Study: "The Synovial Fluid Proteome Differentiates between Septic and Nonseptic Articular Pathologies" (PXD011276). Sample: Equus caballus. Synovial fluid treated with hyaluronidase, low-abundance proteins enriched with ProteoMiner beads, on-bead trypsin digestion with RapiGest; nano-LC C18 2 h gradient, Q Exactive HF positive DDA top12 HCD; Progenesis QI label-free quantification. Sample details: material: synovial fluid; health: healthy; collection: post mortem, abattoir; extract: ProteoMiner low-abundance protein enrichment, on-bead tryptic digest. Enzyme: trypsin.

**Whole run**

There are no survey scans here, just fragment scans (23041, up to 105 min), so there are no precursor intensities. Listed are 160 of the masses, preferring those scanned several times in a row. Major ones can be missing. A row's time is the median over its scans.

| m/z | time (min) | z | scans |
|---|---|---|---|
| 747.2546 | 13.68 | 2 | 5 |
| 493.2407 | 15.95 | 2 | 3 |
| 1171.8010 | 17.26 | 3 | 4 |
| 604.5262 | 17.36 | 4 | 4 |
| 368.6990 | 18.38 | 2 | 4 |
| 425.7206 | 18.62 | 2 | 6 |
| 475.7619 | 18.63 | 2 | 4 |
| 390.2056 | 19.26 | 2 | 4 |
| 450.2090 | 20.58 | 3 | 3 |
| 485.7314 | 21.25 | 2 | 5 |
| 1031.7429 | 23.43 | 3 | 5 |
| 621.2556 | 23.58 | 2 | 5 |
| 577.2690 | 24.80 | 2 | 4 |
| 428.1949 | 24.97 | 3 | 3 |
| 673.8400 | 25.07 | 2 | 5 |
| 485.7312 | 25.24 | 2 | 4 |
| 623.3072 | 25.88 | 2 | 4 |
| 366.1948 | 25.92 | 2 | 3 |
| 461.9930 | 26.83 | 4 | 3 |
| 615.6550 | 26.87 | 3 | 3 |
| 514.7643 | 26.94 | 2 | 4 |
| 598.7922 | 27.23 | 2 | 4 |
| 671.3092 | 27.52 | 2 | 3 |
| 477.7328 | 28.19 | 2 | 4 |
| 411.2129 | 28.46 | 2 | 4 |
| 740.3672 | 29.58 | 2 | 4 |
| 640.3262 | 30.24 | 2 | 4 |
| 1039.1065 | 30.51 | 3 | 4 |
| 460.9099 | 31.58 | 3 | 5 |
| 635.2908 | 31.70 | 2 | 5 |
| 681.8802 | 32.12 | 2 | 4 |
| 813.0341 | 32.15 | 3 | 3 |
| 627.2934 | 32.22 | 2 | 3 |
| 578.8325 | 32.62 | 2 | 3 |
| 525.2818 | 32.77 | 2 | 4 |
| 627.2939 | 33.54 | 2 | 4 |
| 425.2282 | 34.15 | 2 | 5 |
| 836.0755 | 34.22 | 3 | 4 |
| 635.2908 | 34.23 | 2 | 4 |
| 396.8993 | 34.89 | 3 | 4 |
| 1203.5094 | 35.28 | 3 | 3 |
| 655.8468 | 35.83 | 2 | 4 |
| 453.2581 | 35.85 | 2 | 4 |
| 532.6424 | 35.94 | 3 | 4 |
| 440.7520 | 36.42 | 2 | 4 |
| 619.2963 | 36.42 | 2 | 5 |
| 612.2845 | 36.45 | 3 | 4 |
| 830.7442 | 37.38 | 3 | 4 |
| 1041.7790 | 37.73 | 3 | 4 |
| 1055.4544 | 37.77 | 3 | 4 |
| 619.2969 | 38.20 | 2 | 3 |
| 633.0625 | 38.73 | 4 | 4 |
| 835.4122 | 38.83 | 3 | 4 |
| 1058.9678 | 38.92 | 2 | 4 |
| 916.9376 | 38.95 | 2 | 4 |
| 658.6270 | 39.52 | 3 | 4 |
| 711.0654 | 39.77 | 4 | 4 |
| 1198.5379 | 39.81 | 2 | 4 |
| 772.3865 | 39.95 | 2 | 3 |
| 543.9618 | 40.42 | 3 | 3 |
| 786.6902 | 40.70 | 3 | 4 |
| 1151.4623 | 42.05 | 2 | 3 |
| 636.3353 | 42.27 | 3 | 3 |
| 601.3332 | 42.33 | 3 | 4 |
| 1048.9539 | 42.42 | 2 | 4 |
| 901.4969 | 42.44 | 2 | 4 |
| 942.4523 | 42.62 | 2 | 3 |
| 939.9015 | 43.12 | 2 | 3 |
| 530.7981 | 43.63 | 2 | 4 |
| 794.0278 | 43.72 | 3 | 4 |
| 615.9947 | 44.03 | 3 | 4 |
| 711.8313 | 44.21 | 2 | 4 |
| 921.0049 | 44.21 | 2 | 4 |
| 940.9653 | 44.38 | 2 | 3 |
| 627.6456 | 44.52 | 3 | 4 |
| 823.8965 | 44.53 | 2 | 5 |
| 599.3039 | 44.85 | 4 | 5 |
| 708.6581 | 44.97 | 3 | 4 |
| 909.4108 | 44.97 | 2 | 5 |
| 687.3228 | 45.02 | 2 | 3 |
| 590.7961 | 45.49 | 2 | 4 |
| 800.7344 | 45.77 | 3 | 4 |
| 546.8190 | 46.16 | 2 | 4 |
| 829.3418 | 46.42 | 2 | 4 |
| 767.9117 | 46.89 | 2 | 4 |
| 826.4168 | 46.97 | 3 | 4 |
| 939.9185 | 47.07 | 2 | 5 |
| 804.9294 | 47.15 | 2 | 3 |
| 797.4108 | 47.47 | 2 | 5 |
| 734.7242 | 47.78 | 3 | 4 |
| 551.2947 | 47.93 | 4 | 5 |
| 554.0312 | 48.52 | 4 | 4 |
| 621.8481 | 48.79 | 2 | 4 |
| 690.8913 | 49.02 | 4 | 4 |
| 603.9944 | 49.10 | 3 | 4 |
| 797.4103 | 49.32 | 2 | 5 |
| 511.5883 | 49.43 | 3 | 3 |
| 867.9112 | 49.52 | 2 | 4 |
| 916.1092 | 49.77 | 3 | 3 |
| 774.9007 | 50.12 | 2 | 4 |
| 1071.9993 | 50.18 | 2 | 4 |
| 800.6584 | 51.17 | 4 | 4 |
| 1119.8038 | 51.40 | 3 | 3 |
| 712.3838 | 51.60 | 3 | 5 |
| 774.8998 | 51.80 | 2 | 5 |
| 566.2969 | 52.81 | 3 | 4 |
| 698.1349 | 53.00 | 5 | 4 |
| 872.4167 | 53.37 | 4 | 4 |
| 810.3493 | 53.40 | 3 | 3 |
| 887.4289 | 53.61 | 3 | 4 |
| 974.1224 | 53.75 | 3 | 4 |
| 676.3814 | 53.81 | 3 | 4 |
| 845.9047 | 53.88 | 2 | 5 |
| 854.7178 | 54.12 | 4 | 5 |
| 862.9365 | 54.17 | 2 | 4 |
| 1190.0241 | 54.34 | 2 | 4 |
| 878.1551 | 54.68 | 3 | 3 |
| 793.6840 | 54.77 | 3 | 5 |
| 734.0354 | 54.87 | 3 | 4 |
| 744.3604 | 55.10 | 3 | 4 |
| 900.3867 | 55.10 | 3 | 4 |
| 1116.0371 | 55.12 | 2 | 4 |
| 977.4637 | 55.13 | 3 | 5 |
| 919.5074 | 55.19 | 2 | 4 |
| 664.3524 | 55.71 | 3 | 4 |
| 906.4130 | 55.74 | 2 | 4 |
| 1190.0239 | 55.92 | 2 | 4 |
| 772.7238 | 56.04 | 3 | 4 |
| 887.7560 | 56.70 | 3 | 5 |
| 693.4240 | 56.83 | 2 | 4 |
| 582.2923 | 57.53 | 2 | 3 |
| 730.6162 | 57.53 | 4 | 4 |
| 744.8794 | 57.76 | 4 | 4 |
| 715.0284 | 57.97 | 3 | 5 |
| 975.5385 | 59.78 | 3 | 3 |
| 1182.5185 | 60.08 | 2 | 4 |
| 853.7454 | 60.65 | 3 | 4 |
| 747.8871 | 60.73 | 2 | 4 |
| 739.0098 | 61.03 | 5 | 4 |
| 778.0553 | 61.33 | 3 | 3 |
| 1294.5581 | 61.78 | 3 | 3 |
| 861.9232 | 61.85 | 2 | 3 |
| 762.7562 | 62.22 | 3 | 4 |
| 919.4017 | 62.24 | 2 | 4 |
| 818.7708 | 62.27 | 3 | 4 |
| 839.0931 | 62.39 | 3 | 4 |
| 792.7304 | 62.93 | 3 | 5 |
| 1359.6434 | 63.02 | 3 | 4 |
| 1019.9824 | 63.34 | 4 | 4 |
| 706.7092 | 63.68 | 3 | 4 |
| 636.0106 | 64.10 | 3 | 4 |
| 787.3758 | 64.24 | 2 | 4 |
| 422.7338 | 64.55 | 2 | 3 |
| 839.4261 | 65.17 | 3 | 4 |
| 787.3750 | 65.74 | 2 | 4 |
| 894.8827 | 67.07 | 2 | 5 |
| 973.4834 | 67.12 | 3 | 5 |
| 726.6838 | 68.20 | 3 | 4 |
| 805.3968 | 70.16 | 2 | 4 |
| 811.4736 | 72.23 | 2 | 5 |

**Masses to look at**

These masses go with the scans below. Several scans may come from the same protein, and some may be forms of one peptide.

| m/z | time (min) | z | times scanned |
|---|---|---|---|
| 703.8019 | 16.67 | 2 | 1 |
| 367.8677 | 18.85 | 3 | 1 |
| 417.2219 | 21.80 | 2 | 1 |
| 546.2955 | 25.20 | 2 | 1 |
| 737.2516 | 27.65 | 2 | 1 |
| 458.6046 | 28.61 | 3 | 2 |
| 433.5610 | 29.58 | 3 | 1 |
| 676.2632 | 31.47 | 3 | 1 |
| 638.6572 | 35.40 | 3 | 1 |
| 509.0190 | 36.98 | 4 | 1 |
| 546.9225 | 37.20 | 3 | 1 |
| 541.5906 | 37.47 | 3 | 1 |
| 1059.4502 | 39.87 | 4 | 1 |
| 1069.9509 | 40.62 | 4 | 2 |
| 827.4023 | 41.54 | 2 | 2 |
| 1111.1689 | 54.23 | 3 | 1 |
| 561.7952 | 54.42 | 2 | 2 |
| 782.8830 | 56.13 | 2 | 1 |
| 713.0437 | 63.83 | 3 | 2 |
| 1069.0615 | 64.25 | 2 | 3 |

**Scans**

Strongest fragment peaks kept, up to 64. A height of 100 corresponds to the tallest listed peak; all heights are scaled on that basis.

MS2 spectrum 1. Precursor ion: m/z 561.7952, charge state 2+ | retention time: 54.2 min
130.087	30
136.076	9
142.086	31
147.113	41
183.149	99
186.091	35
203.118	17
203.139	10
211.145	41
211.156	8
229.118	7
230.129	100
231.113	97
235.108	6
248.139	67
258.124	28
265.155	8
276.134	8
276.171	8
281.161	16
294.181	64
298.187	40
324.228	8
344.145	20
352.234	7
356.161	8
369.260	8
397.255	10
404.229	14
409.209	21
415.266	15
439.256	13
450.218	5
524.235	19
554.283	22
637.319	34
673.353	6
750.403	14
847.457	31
Rank 1: QFPILDDFK
Est. probability: 0.99
From: Serpin family D member 1 (SERPIND1, F7BM31)
Fragment ions: y1 = 147.113 | y2 = 294.181 | y3 = 409.209 | y4 = 524.235 | y5 = 637.319 | y6 = 750.403 | y7 = 847.457 | b2 = 276.134 | y1-NH3 = 130.087 | y2-H2O = 276.171 | b2-H2O = 258.124 | b3-NH3 = 356.161 | a2 = 248.139 | int PIL = 324.228 | int LDD = 344.145 | int PILD = 439.256 | int PILDD = 554.283

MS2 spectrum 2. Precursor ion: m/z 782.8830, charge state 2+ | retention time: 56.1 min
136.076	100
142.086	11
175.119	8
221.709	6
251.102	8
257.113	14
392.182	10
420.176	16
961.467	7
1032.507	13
Rank 1: [Acetyl]-VDYLANTEINSQR
Est. probability: 0.99
From: Pleckstrin homology domain-containing family F member 1 (PLEKHF1, A0A3Q2LSN2)
Fragment ions: y1 = 175.119 | y8 = 961.467 | y9 = 1032.507 | b1 = 142.086 | b2 = 257.113 | b3 = 420.176 | a3 = 392.182 | Y immonium = 136.076

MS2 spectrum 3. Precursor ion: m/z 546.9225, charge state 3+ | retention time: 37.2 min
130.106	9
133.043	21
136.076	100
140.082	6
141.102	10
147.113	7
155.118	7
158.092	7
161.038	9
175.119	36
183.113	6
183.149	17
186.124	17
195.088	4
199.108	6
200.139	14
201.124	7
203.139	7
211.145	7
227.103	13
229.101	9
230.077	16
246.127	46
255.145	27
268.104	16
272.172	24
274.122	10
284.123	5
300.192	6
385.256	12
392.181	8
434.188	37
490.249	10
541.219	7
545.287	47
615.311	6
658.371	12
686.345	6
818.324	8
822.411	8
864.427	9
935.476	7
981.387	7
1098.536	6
Rank 1: C[Carbamidomethyl]INH[Oxidation]YGGYLC[Carbamidomethyl]LPR
Est. probability: 0.75
From: EGF-containing fibulin-like extracellular matrix protein 2 (EFEMP2, A0A5F5PL54), if the peptide is right
Fragment ions: y1 = 175.119 | y2 = 272.172 | y3 = 385.256 | y4 = 545.287 | y5 = 658.371 | y8 = 935.476 | y9 = 1098.536 | b2 = 274.122 | b4 = 541.219 | b7 = 818.324 | b8 = 981.387 | y1-NH3 = 158.092 | y2-NH3 = 255.145 | a1 = 133.043 | a2 = 246.127 | int LP-CO = 183.149 | int LP = 211.145 | int NH[Oxidation] = 268.104 | Y immonium = 136.076

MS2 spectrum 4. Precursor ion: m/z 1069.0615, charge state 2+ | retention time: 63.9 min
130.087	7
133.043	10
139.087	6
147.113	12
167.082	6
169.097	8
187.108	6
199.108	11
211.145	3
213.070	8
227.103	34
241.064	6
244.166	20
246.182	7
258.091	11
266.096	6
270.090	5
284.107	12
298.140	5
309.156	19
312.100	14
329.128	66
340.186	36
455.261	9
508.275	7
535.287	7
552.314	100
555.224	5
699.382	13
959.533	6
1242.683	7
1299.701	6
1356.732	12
Rank 1: C[Carbamidomethyl]PAPELLGGPSVFIFPPNPK
Est. probability: 0.99
From: Immunoglobulin heavy constant mu (IGHM, A0A3Q2I9S7)
Fragment ions: y1 = 147.113 | y2 = 244.166 | y4 = 455.261 | y5 = 552.314 | y6 = 699.382 | y8 = 959.533 | y11 = 1242.683 | y12 = 1299.701 | y13 = 1356.732 | b2 = 258.091 | b3 = 329.128 | b5 = 555.224 | y1-NH3 = 130.087 | y5-NH3 = 535.287 | a1 = 133.043 | int PA = 169.097 | int SV = 187.108 | int PE-CO = 199.108 | int PE = 227.103 | int APE = 298.140 | int PPN = 309.156 | int PEL = 340.186 | int PAPEL = 508.275

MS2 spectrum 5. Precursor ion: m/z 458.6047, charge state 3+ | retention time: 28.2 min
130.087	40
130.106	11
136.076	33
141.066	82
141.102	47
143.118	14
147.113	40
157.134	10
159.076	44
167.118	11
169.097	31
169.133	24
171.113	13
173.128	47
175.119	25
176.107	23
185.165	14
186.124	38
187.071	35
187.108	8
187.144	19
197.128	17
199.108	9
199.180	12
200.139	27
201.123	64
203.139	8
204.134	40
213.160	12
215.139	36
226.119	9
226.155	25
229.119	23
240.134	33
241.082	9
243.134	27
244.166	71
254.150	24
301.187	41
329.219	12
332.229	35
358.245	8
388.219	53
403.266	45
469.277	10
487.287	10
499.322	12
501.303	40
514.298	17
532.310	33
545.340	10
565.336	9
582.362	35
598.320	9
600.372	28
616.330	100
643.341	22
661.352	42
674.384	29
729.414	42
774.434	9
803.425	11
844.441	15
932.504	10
Rank 1: ISALKSEIQKEK
Est. probability: 0.70
From: Active breakpoint cluster region-related protein (ABR, A0A9L0R8K2), if the peptide is right
Fragment ions: y1 = 147.113 | y4 = 532.310 | y6 = 774.434 | b2 = 201.123 | b6 = 600.372 | b7 = 729.414 | y1-NH3 = 130.087 | y4-H2O = 514.298 | y7-NH3 = 844.441 | b3-H2O = 254.150 | b6-H2O = 582.362 | a2 = 173.128 | a3 = 244.166 | int LKS = 329.219

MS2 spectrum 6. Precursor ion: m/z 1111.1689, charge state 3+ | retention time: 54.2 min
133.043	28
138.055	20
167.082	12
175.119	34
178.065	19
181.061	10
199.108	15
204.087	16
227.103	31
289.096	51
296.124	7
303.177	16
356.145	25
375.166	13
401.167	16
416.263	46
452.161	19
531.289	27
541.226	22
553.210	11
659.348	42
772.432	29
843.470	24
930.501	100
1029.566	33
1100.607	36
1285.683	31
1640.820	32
Rank 1: C[Carbamidomethyl]QYTFSVASPSESSC[Carbamidomethyl]PEEGQAVSAIQDLQR
Est. probability: 0.99
From: Myocilin (MYOC, F6QKR7)
Fragment ions: y1 = 175.119 | y2 = 303.177 | y3 = 416.263 | y4 = 531.289 | y5 = 659.348 | y6 = 772.432 | y7 = 843.470 | y8 = 930.501 | y9 = 1029.566 | y10 = 1100.607 | y12 = 1285.683 | y15 = 1640.820 | b2 = 289.096 | b3 = 452.161 | b4 = 553.210 | a1 = 133.043 | int PE-CO = 199.108 | int PE = 227.103 | int PEE = 356.145 | int SPSE = 401.167 | int PEEGQ = 541.226

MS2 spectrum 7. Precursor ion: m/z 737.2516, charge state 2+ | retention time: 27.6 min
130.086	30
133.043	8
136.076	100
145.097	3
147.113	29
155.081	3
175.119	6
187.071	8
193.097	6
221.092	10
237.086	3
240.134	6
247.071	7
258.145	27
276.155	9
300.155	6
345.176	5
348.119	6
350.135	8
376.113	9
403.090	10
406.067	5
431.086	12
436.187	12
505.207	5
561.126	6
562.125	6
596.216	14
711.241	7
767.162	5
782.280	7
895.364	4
Rank 1: unassigned

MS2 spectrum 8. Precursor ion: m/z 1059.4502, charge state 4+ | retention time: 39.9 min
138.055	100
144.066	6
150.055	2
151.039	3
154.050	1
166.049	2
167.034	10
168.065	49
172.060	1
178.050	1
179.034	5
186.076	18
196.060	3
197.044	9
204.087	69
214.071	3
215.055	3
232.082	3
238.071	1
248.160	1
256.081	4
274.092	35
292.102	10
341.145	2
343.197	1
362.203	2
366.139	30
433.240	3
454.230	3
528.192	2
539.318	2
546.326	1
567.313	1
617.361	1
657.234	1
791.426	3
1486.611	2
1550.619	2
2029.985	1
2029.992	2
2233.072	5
Rank 1: VKDFN[Glycan:HexNAc4Hex5NeuAc2]C[Carbamidomethyl]TTSSVSSALANTK
Est. probability: 0.90
From: Histidine-rich glycoprotein (hrg, A0A915VF08)
Fragment ions: y2 = 248.160 | y3 = 362.203 | y4 = 433.240 | y5 = 546.326 | y6 = 617.361 | y8 = 791.426 | b3 = 343.197 | HexNAc fragment oxonium = 138.055 | HexNAc fragment oxonium = 144.066 | HexNAc-2H2O oxonium = 168.065 | HexNAc-H2O oxonium = 186.076 | HexNAc oxonium = 204.087 | NeuAc-H2O oxonium = 274.092 | NeuAc oxonium = 292.102 | HexHexNAc oxonium = 366.139 | Hex2HexNAc oxonium = 528.192 | HexHexNAcNeuAc oxonium = 657.234 | Y0 = 2029.985 | Y1 = 2233.072

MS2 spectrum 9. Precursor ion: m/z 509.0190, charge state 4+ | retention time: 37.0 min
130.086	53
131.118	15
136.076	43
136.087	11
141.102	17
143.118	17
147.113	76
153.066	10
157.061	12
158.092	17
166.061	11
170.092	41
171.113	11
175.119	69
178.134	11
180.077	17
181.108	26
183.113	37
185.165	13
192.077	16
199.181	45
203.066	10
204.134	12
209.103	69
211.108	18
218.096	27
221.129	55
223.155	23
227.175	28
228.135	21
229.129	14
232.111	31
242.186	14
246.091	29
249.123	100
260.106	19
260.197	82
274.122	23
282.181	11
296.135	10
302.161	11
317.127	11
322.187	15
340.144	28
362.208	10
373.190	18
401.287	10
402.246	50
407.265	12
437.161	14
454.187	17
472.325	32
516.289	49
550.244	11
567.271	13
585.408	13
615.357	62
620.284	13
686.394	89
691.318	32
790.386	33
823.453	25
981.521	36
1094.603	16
Rank 1: INMAHLC[Carbamidomethyl]VIGTHAVNGVAR
Est. probability: 0.99
From: Alpha-1,4 glucan phosphorylase (PYGB, F6ZD04)
Fragment ions: y1 = 175.119 | y4 = 402.246 | y5 = 516.289 | y6 = 615.357 | y7 = 686.394 | y8 = 823.453 | y10 = 981.521 | y11 = 1094.603 | b2 = 228.135 | b5 = 567.271 | y1-NH3 = 158.092 | y2-NH3 = 229.129 | b2-NH3 = 211.108 | b5-NH3 = 550.244 | int GTH = 296.135 | int NMA = 317.127 | int AHL = 322.187 | int MAH = 340.144 | int LC[Carbamidomethyl]V = 373.190 | int NMAH = 454.187

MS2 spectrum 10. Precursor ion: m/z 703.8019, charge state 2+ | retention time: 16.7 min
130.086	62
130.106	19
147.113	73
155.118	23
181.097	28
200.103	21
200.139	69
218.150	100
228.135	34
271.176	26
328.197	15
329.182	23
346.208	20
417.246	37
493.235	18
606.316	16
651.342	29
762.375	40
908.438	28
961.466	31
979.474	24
Rank 1: no confident match

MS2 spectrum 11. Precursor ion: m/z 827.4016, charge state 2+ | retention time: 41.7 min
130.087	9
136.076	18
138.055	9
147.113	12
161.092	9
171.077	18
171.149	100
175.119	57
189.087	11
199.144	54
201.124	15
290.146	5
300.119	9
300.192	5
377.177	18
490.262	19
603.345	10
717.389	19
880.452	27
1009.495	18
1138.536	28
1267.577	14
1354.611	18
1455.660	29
Rank 1: VVTSEEEYNLLSDR
Est. probability: 0.99
From: Niban apoptosis regulator 1 (NIBAN1, A0A9L0THA7)
Fragment ions: y1 = 175.119 | y2 = 290.146 | y3 = 377.177 | y4 = 490.262 | y5 = 603.345 | y6 = 717.389 | y7 = 880.452 | y8 = 1009.495 | y9 = 1138.536 | y10 = 1267.577 | y11 = 1354.611 | y12 = 1455.660 | b2 = 199.144 | b3 = 300.192 | a2 = 171.149 | int TS-CO = 161.092 | int TS-H2O = 171.077 | int TS = 189.087 | int VT = 201.124 | Y immonium = 136.076

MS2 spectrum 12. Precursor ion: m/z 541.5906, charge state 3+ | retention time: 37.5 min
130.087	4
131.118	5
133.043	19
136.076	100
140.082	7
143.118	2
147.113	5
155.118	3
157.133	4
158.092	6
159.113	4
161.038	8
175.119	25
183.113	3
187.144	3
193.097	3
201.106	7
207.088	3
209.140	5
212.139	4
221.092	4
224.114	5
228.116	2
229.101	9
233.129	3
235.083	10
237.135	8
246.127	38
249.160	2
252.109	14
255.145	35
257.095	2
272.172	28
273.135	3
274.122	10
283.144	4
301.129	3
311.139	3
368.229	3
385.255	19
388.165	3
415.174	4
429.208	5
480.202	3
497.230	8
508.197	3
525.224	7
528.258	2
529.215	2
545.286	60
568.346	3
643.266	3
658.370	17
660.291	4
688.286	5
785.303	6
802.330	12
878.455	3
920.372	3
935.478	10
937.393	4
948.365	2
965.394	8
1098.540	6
Rank 1: C[Carbamidomethyl]INHYGGYLC[Carbamidomethyl]LPR
Est. probability: 0.99
From: EGF-containing fibulin-like extracellular matrix protein 2 (EFEMP2, A0A5F5PL54)
Fragment ions: y1 = 175.119 | y2 = 272.172 | y3 = 385.255 | y4 = 545.286 | y5 = 658.370 | y7 = 878.455 | y8 = 935.478 | y9 = 1098.540 | b2 = 274.122 | b3 = 388.165 | b4 = 525.224 | b5 = 688.286 | b7 = 802.330 | b8 = 965.394 | y1-NH3 = 158.092 | y2-NH3 = 255.145 | y3-NH3 = 368.229 | y4-NH3 = 528.258 | b4-NH3 = 508.197 | b7-NH3 = 785.303 | b8-NH3 = 948.365 | a1 = 133.043 | a2 = 246.127 | a4 = 497.230 | a5 = 660.291 | a8 = 937.393 | int YG-CO = 193.097 | int YG = 221.092 | int NH-CO = 224.114 | int NH = 252.109 | int HY-CO = 273.135 | int HY = 301.129 | int NHY = 415.174 | Y immonium = 136.076

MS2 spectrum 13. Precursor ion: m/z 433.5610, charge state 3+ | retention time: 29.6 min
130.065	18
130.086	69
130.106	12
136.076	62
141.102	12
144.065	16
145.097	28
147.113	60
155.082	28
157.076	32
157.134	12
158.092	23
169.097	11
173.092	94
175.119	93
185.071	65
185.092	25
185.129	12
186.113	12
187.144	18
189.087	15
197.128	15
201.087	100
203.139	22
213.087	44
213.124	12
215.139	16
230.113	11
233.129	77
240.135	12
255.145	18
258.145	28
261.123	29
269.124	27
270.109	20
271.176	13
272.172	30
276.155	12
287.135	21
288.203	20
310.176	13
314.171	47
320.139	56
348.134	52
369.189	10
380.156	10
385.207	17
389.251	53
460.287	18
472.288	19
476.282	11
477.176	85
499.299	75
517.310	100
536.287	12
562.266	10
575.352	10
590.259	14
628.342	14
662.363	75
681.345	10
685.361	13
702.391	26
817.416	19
Rank 1: AELAPDGQGATLR
Est. probability: 0.99
From: BPI fold containing family A member 2 (BPIFA2, F7DU87)
Fragment ions: y1 = 175.119 | y2 = 288.203 | y3 = 389.251 | y4 = 460.287 | y5 = 517.310 | y7 = 702.391 | y8 = 817.416 | b2 = 201.087 | b3 = 314.171 | b4 = 385.207 | y1-NH3 = 158.092 | y2-NH3 = 271.176 | y5-H2O = 499.299 | y6-NH3 = 628.342 | y7-NH3 = 685.361 | a2 = 173.092 | int GAT = 230.113 | int PDG = 270.109

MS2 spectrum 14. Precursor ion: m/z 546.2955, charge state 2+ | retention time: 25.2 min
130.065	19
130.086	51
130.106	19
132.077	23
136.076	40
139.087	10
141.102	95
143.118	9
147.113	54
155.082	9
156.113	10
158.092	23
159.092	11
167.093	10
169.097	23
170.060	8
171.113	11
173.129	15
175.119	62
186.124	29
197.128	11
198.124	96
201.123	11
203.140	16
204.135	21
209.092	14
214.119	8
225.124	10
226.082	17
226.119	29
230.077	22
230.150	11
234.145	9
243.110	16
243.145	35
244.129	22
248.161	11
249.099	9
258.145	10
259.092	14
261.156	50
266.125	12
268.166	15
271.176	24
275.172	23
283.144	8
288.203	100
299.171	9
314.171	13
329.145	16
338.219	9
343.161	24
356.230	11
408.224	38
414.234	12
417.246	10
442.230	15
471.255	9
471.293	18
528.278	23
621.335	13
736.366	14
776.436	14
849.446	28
Rank 1: [Carbamidomethyl]-GKLDNVFNK
Est. probability: 0.65
Other possibilities: GK[Carbamidomethyl]LDNVFNK (prob. 0.05)
From: BPI fold containing family A member 2 (BPIFA2, F7DU87), if the peptide is right
Fragment ions (best match): y1 = 147.113 | y2 = 261.156 | y3 = 408.224 | y5 = 621.335 | y6 = 736.366 | y7 = 849.446 | b2 = 243.145 | b3 = 356.230 | b4 = 471.255 | y1-NH3 = 130.086 | y2-NH3 = 244.129 | b2-NH3 = 226.119 | b3-H2O = 338.219 | int DNV = 329.145 | int LDN = 343.161 | int LDNV = 442.230

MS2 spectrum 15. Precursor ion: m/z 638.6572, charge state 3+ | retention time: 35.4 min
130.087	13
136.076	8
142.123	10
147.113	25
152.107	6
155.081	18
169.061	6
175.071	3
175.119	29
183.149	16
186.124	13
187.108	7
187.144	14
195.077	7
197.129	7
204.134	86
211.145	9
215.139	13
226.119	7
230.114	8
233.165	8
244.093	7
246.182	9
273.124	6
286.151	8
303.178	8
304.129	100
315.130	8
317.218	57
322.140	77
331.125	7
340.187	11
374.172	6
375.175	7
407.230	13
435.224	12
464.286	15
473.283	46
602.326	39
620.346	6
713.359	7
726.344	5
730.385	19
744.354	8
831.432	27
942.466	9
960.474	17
Rank 1: LTSDQAAGPLETQEGLQR
Est. probability: 0.99
From: Myocilin (MYOC, F6QKR7)
Fragment ions: y1 = 175.119 | y2 = 303.178 | y4 = 473.283 | y5 = 602.326 | y6 = 730.385 | y7 = 831.432 | y8 = 960.474 | b2 = 215.139 | b8 = 744.354 | y2-NH3 = 286.151 | y6-NH3 = 713.359 | y8-H2O = 942.466 | b2-H2O = 197.129 | b8-H2O = 726.344 | a2 = 187.144 | int AGP = 226.119 | int DQA = 315.130 | int SDQ = 331.125 | int PLE = 340.187

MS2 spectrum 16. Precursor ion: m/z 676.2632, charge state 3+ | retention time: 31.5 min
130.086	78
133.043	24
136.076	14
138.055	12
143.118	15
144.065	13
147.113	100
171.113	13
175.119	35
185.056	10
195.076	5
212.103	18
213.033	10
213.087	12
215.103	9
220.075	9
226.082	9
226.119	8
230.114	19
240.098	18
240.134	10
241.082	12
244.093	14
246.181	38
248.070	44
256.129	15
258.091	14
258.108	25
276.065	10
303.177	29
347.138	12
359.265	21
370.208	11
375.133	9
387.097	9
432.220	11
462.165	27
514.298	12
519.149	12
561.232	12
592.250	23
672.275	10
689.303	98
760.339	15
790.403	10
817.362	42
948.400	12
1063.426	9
Rank 1: SC[Carbamidomethyl]VDVNEC[Carbamidomethyl]DMGAPC[Carbamidomethyl]EQR
Est. probability: 0.99
From: EGF-containing fibulin-like extracellular matrix protein 2 (EFEMP2, A0A5F5PL54)
Fragment ions: y1 = 175.119 | y2 = 303.177 | y3 = 432.220 | y4 = 592.250 | y5 = 689.303 | y6 = 760.339 | y7 = 817.362 | y8 = 948.400 | y9 = 1063.426 | b2 = 248.070 | b3 = 347.138 | b4 = 462.165 | b5 = 561.232 | y5-NH3 = 672.275 | a2 = 220.075 | int GAP = 226.119 | int C[Carbamidomethyl]VD = 375.133 | int NEC[Carbamidomethyl]D = 519.149 | C(cam) immonium = 133.043

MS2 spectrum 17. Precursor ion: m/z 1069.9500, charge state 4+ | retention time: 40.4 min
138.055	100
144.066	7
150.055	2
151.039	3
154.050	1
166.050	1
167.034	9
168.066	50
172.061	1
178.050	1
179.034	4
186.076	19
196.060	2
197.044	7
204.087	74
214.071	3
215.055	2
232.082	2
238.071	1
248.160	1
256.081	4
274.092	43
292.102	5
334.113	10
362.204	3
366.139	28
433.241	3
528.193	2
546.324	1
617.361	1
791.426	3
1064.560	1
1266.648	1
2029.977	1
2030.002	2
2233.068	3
Rank 1: VKDFN[Glycan:HexNAc5Hex4NeuAc2]C[Carbamidomethyl]TTSSVSSALANTK via the M+1 peak
Est. probability: 0.90
From: Histidine-rich glycoprotein (hrg, A0A915VF08)
Fragment ions: y2 = 248.160 | y3 = 362.204 | y4 = 433.241 | y5 = 546.324 | y6 = 617.361 | y8 = 791.426 | y11 = 1064.560 | y13 = 1266.648 | HexNAc fragment oxonium = 138.055 | HexNAc fragment oxonium = 144.066 | HexNAc-2H2O oxonium = 168.066 | HexNAc-H2O oxonium = 186.076 | HexNAc oxonium = 204.087 | NeuAc-H2O oxonium = 274.092 | NeuAc oxonium = 292.102 | HexHexNAc oxonium = 366.139 | Hex2HexNAc oxonium = 528.193 | Y0 = 2029.977 | Y1 = 2233.068

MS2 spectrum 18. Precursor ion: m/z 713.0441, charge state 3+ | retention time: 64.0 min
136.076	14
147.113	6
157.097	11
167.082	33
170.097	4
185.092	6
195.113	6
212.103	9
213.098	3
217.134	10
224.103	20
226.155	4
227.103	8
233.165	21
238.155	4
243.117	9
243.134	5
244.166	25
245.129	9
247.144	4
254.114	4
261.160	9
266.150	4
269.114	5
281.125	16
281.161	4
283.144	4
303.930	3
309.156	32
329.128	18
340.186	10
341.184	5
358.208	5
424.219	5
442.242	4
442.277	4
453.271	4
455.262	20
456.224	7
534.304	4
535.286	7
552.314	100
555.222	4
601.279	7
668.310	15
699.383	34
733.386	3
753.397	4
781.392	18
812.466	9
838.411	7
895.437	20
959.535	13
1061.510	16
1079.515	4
The same neutral mass as scan 4, at another charge and at about the same time. Recurring here: scan 4's b3, b5, y1, y2, y4, y5, y6 and y8.
Rank 1: C[Carbamidomethyl]PAPELLGGPSVFIFPPNPK
Est. probability: 0.99
From: Immunoglobulin heavy constant mu (IGHM, A0A3Q2I9S7)
Fragment ions: y1 = 147.113 | y2 = 244.166 | y3 = 358.208 | y4 = 455.262 | y5 = 552.314 | y6 = 699.383 | y7 = 812.466 | y8 = 959.535 | b3 = 329.128 | b5 = 555.222 | b6 = 668.310 | b7 = 781.392 | b8 = 838.411 | b9 = 895.437 | b11 = 1079.515 | y2-H2O = 226.155 | y3-NH3 = 341.184 | y5-NH3 = 535.286 | b11-H2O = 1061.510 | a7 = 753.397 | int PS-CO = 157.097 | int PS-H2O = 167.082 | int PS = 185.092 | int PP = 195.113 | int PN = 212.103 | int FP-CO = 217.134 | int PE = 227.103 | int FI-CO = 233.165 | int EL = 243.134 | int FP = 245.129 | int VF = 247.144 | int FI = 261.160 | int PAP = 266.150 | int PPN = 309.156 | int PEL = 340.186 | int PELL = 453.271 | int FPPN = 456.224

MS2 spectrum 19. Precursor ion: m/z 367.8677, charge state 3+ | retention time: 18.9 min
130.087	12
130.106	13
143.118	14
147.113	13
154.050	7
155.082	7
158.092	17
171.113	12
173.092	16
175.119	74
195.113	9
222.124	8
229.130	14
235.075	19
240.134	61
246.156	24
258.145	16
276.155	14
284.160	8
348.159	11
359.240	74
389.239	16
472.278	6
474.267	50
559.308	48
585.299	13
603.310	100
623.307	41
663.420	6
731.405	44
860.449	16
Rank 1: LGAEKEDLAR
Est. probability: 0.99
From: Myocilin (MYOC, F6QKR7)
Fragment ions: y1 = 175.119 | y2 = 246.156 | y3 = 359.240 | y4 = 474.267 | y5 = 603.310 | y6 = 731.405 | y7 = 860.449 | b2 = 171.113 | y1-NH3 = 158.092 | y2-NH3 = 229.130 | y5-H2O = 585.299 | a2 = 143.118 | int EK-H2O = 240.134 | int EK = 258.145

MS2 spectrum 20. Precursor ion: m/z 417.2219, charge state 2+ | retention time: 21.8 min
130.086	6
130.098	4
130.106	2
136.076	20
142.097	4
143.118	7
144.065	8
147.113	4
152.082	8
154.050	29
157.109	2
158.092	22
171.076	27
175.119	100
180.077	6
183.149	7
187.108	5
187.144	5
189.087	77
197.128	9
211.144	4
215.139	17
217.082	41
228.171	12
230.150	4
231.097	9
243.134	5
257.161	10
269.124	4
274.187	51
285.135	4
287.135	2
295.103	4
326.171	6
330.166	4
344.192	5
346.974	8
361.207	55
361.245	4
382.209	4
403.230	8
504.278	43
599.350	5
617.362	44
Rank 1: SELTEVR
Est. probability: 0.98
From: Myocilin (MYOC, F6QKR7)
Fragment ions: y1 = 175.119 | y2 = 274.187 | y3 = 403.230 | y4 = 504.278 | y5 = 617.362 | b2 = 217.082 | b3 = 330.166 | y1-H2O = 157.109 | y1-NH3 = 158.092 | y2-NH3 = 257.161 | y5-H2O = 599.350 | a2 = 189.087 | int LT-CO = 187.144 | int LT-H2O = 197.128 | int LT = 215.139 | int TE = 231.097 | int EL = 243.134

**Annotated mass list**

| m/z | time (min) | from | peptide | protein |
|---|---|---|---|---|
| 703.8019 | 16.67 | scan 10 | unlabelled | - |
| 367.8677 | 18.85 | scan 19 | LGAEKEDLAR | MYOC |
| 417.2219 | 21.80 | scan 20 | SELTEVR | MYOC |
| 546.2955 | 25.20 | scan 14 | [Carbamidomethyl]-GKLDNVFNK (uncertain) | BPIFA2, if the peptide is right |
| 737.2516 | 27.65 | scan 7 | unlabelled | - |
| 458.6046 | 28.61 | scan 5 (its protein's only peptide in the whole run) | ISALKSEIQKEK (uncertain) | ABR, if the peptide is right (rests on one peptide) |
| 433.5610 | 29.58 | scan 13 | AELAPDGQGATLR | BPIFA2 |
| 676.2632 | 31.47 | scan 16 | SC[Carbamidomethyl]VDVNEC[Carbamidomethyl]DMGAPC[Carbamidomethyl]EQR | EFEMP2 |
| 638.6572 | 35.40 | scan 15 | LTSDQAAGPLETQEGLQR | MYOC |
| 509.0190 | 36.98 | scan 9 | INMAHLC[Carbamidomethyl]VIGTHAVNGVAR | PYGB |
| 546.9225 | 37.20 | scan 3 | C[Carbamidomethyl]INH[Oxidation]YGGYLC[Carbamidomethyl]LPR (uncertain) | EFEMP2, if the peptide is right |
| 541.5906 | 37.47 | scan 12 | C[Carbamidomethyl]INHYGGYLC[Carbamidomethyl]LPR | EFEMP2 |
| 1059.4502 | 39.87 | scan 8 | VKDFN[Glycan:HexNAc4Hex5NeuAc2]C[Carbamidomethyl]TTSSVSSALANTK | hrg |
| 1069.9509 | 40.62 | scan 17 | VKDFN[Glycan:HexNAc5Hex4NeuAc2]C[Carbamidomethyl]TTSSVSSALANTK via the M+1 peak | hrg |
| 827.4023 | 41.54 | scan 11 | VVTSEEEYNLLSDR | NIBAN1 |
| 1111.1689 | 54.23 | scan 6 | C[Carbamidomethyl]QYTFSVASPSESSC[Carbamidomethyl]PEEGQAVSAIQDLQR | MYOC |
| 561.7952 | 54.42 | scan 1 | QFPILDDFK | SERPIND1 |
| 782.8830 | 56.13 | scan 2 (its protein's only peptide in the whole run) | [Acetyl]-VDYLANTEINSQR | PLEKHF1 (rests on one peptide) |
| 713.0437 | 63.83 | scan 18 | C[Carbamidomethyl]PAPELLGGPSVFIFPPNPK | IGHM |
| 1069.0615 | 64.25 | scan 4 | C[Carbamidomethyl]PAPELLGGPSVFIFPPNPK | IGHM |

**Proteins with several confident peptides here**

- Scans 6, 15, 19 and 20: 4 peptides of Myocilin (MYOC, F6QKR7). These scans cover residues 33-62, 88-105, 145-154 and 203-209 of its 490 residues.
- Scans 12 and 16: 2 peptides of EGF-containing fibulin-like extracellular matrix protein 2 (EFEMP2, A0A5F5PL54). These scans cover residues 145-157 and 274-290 of its 517 residues. Scan 3 may belong here too.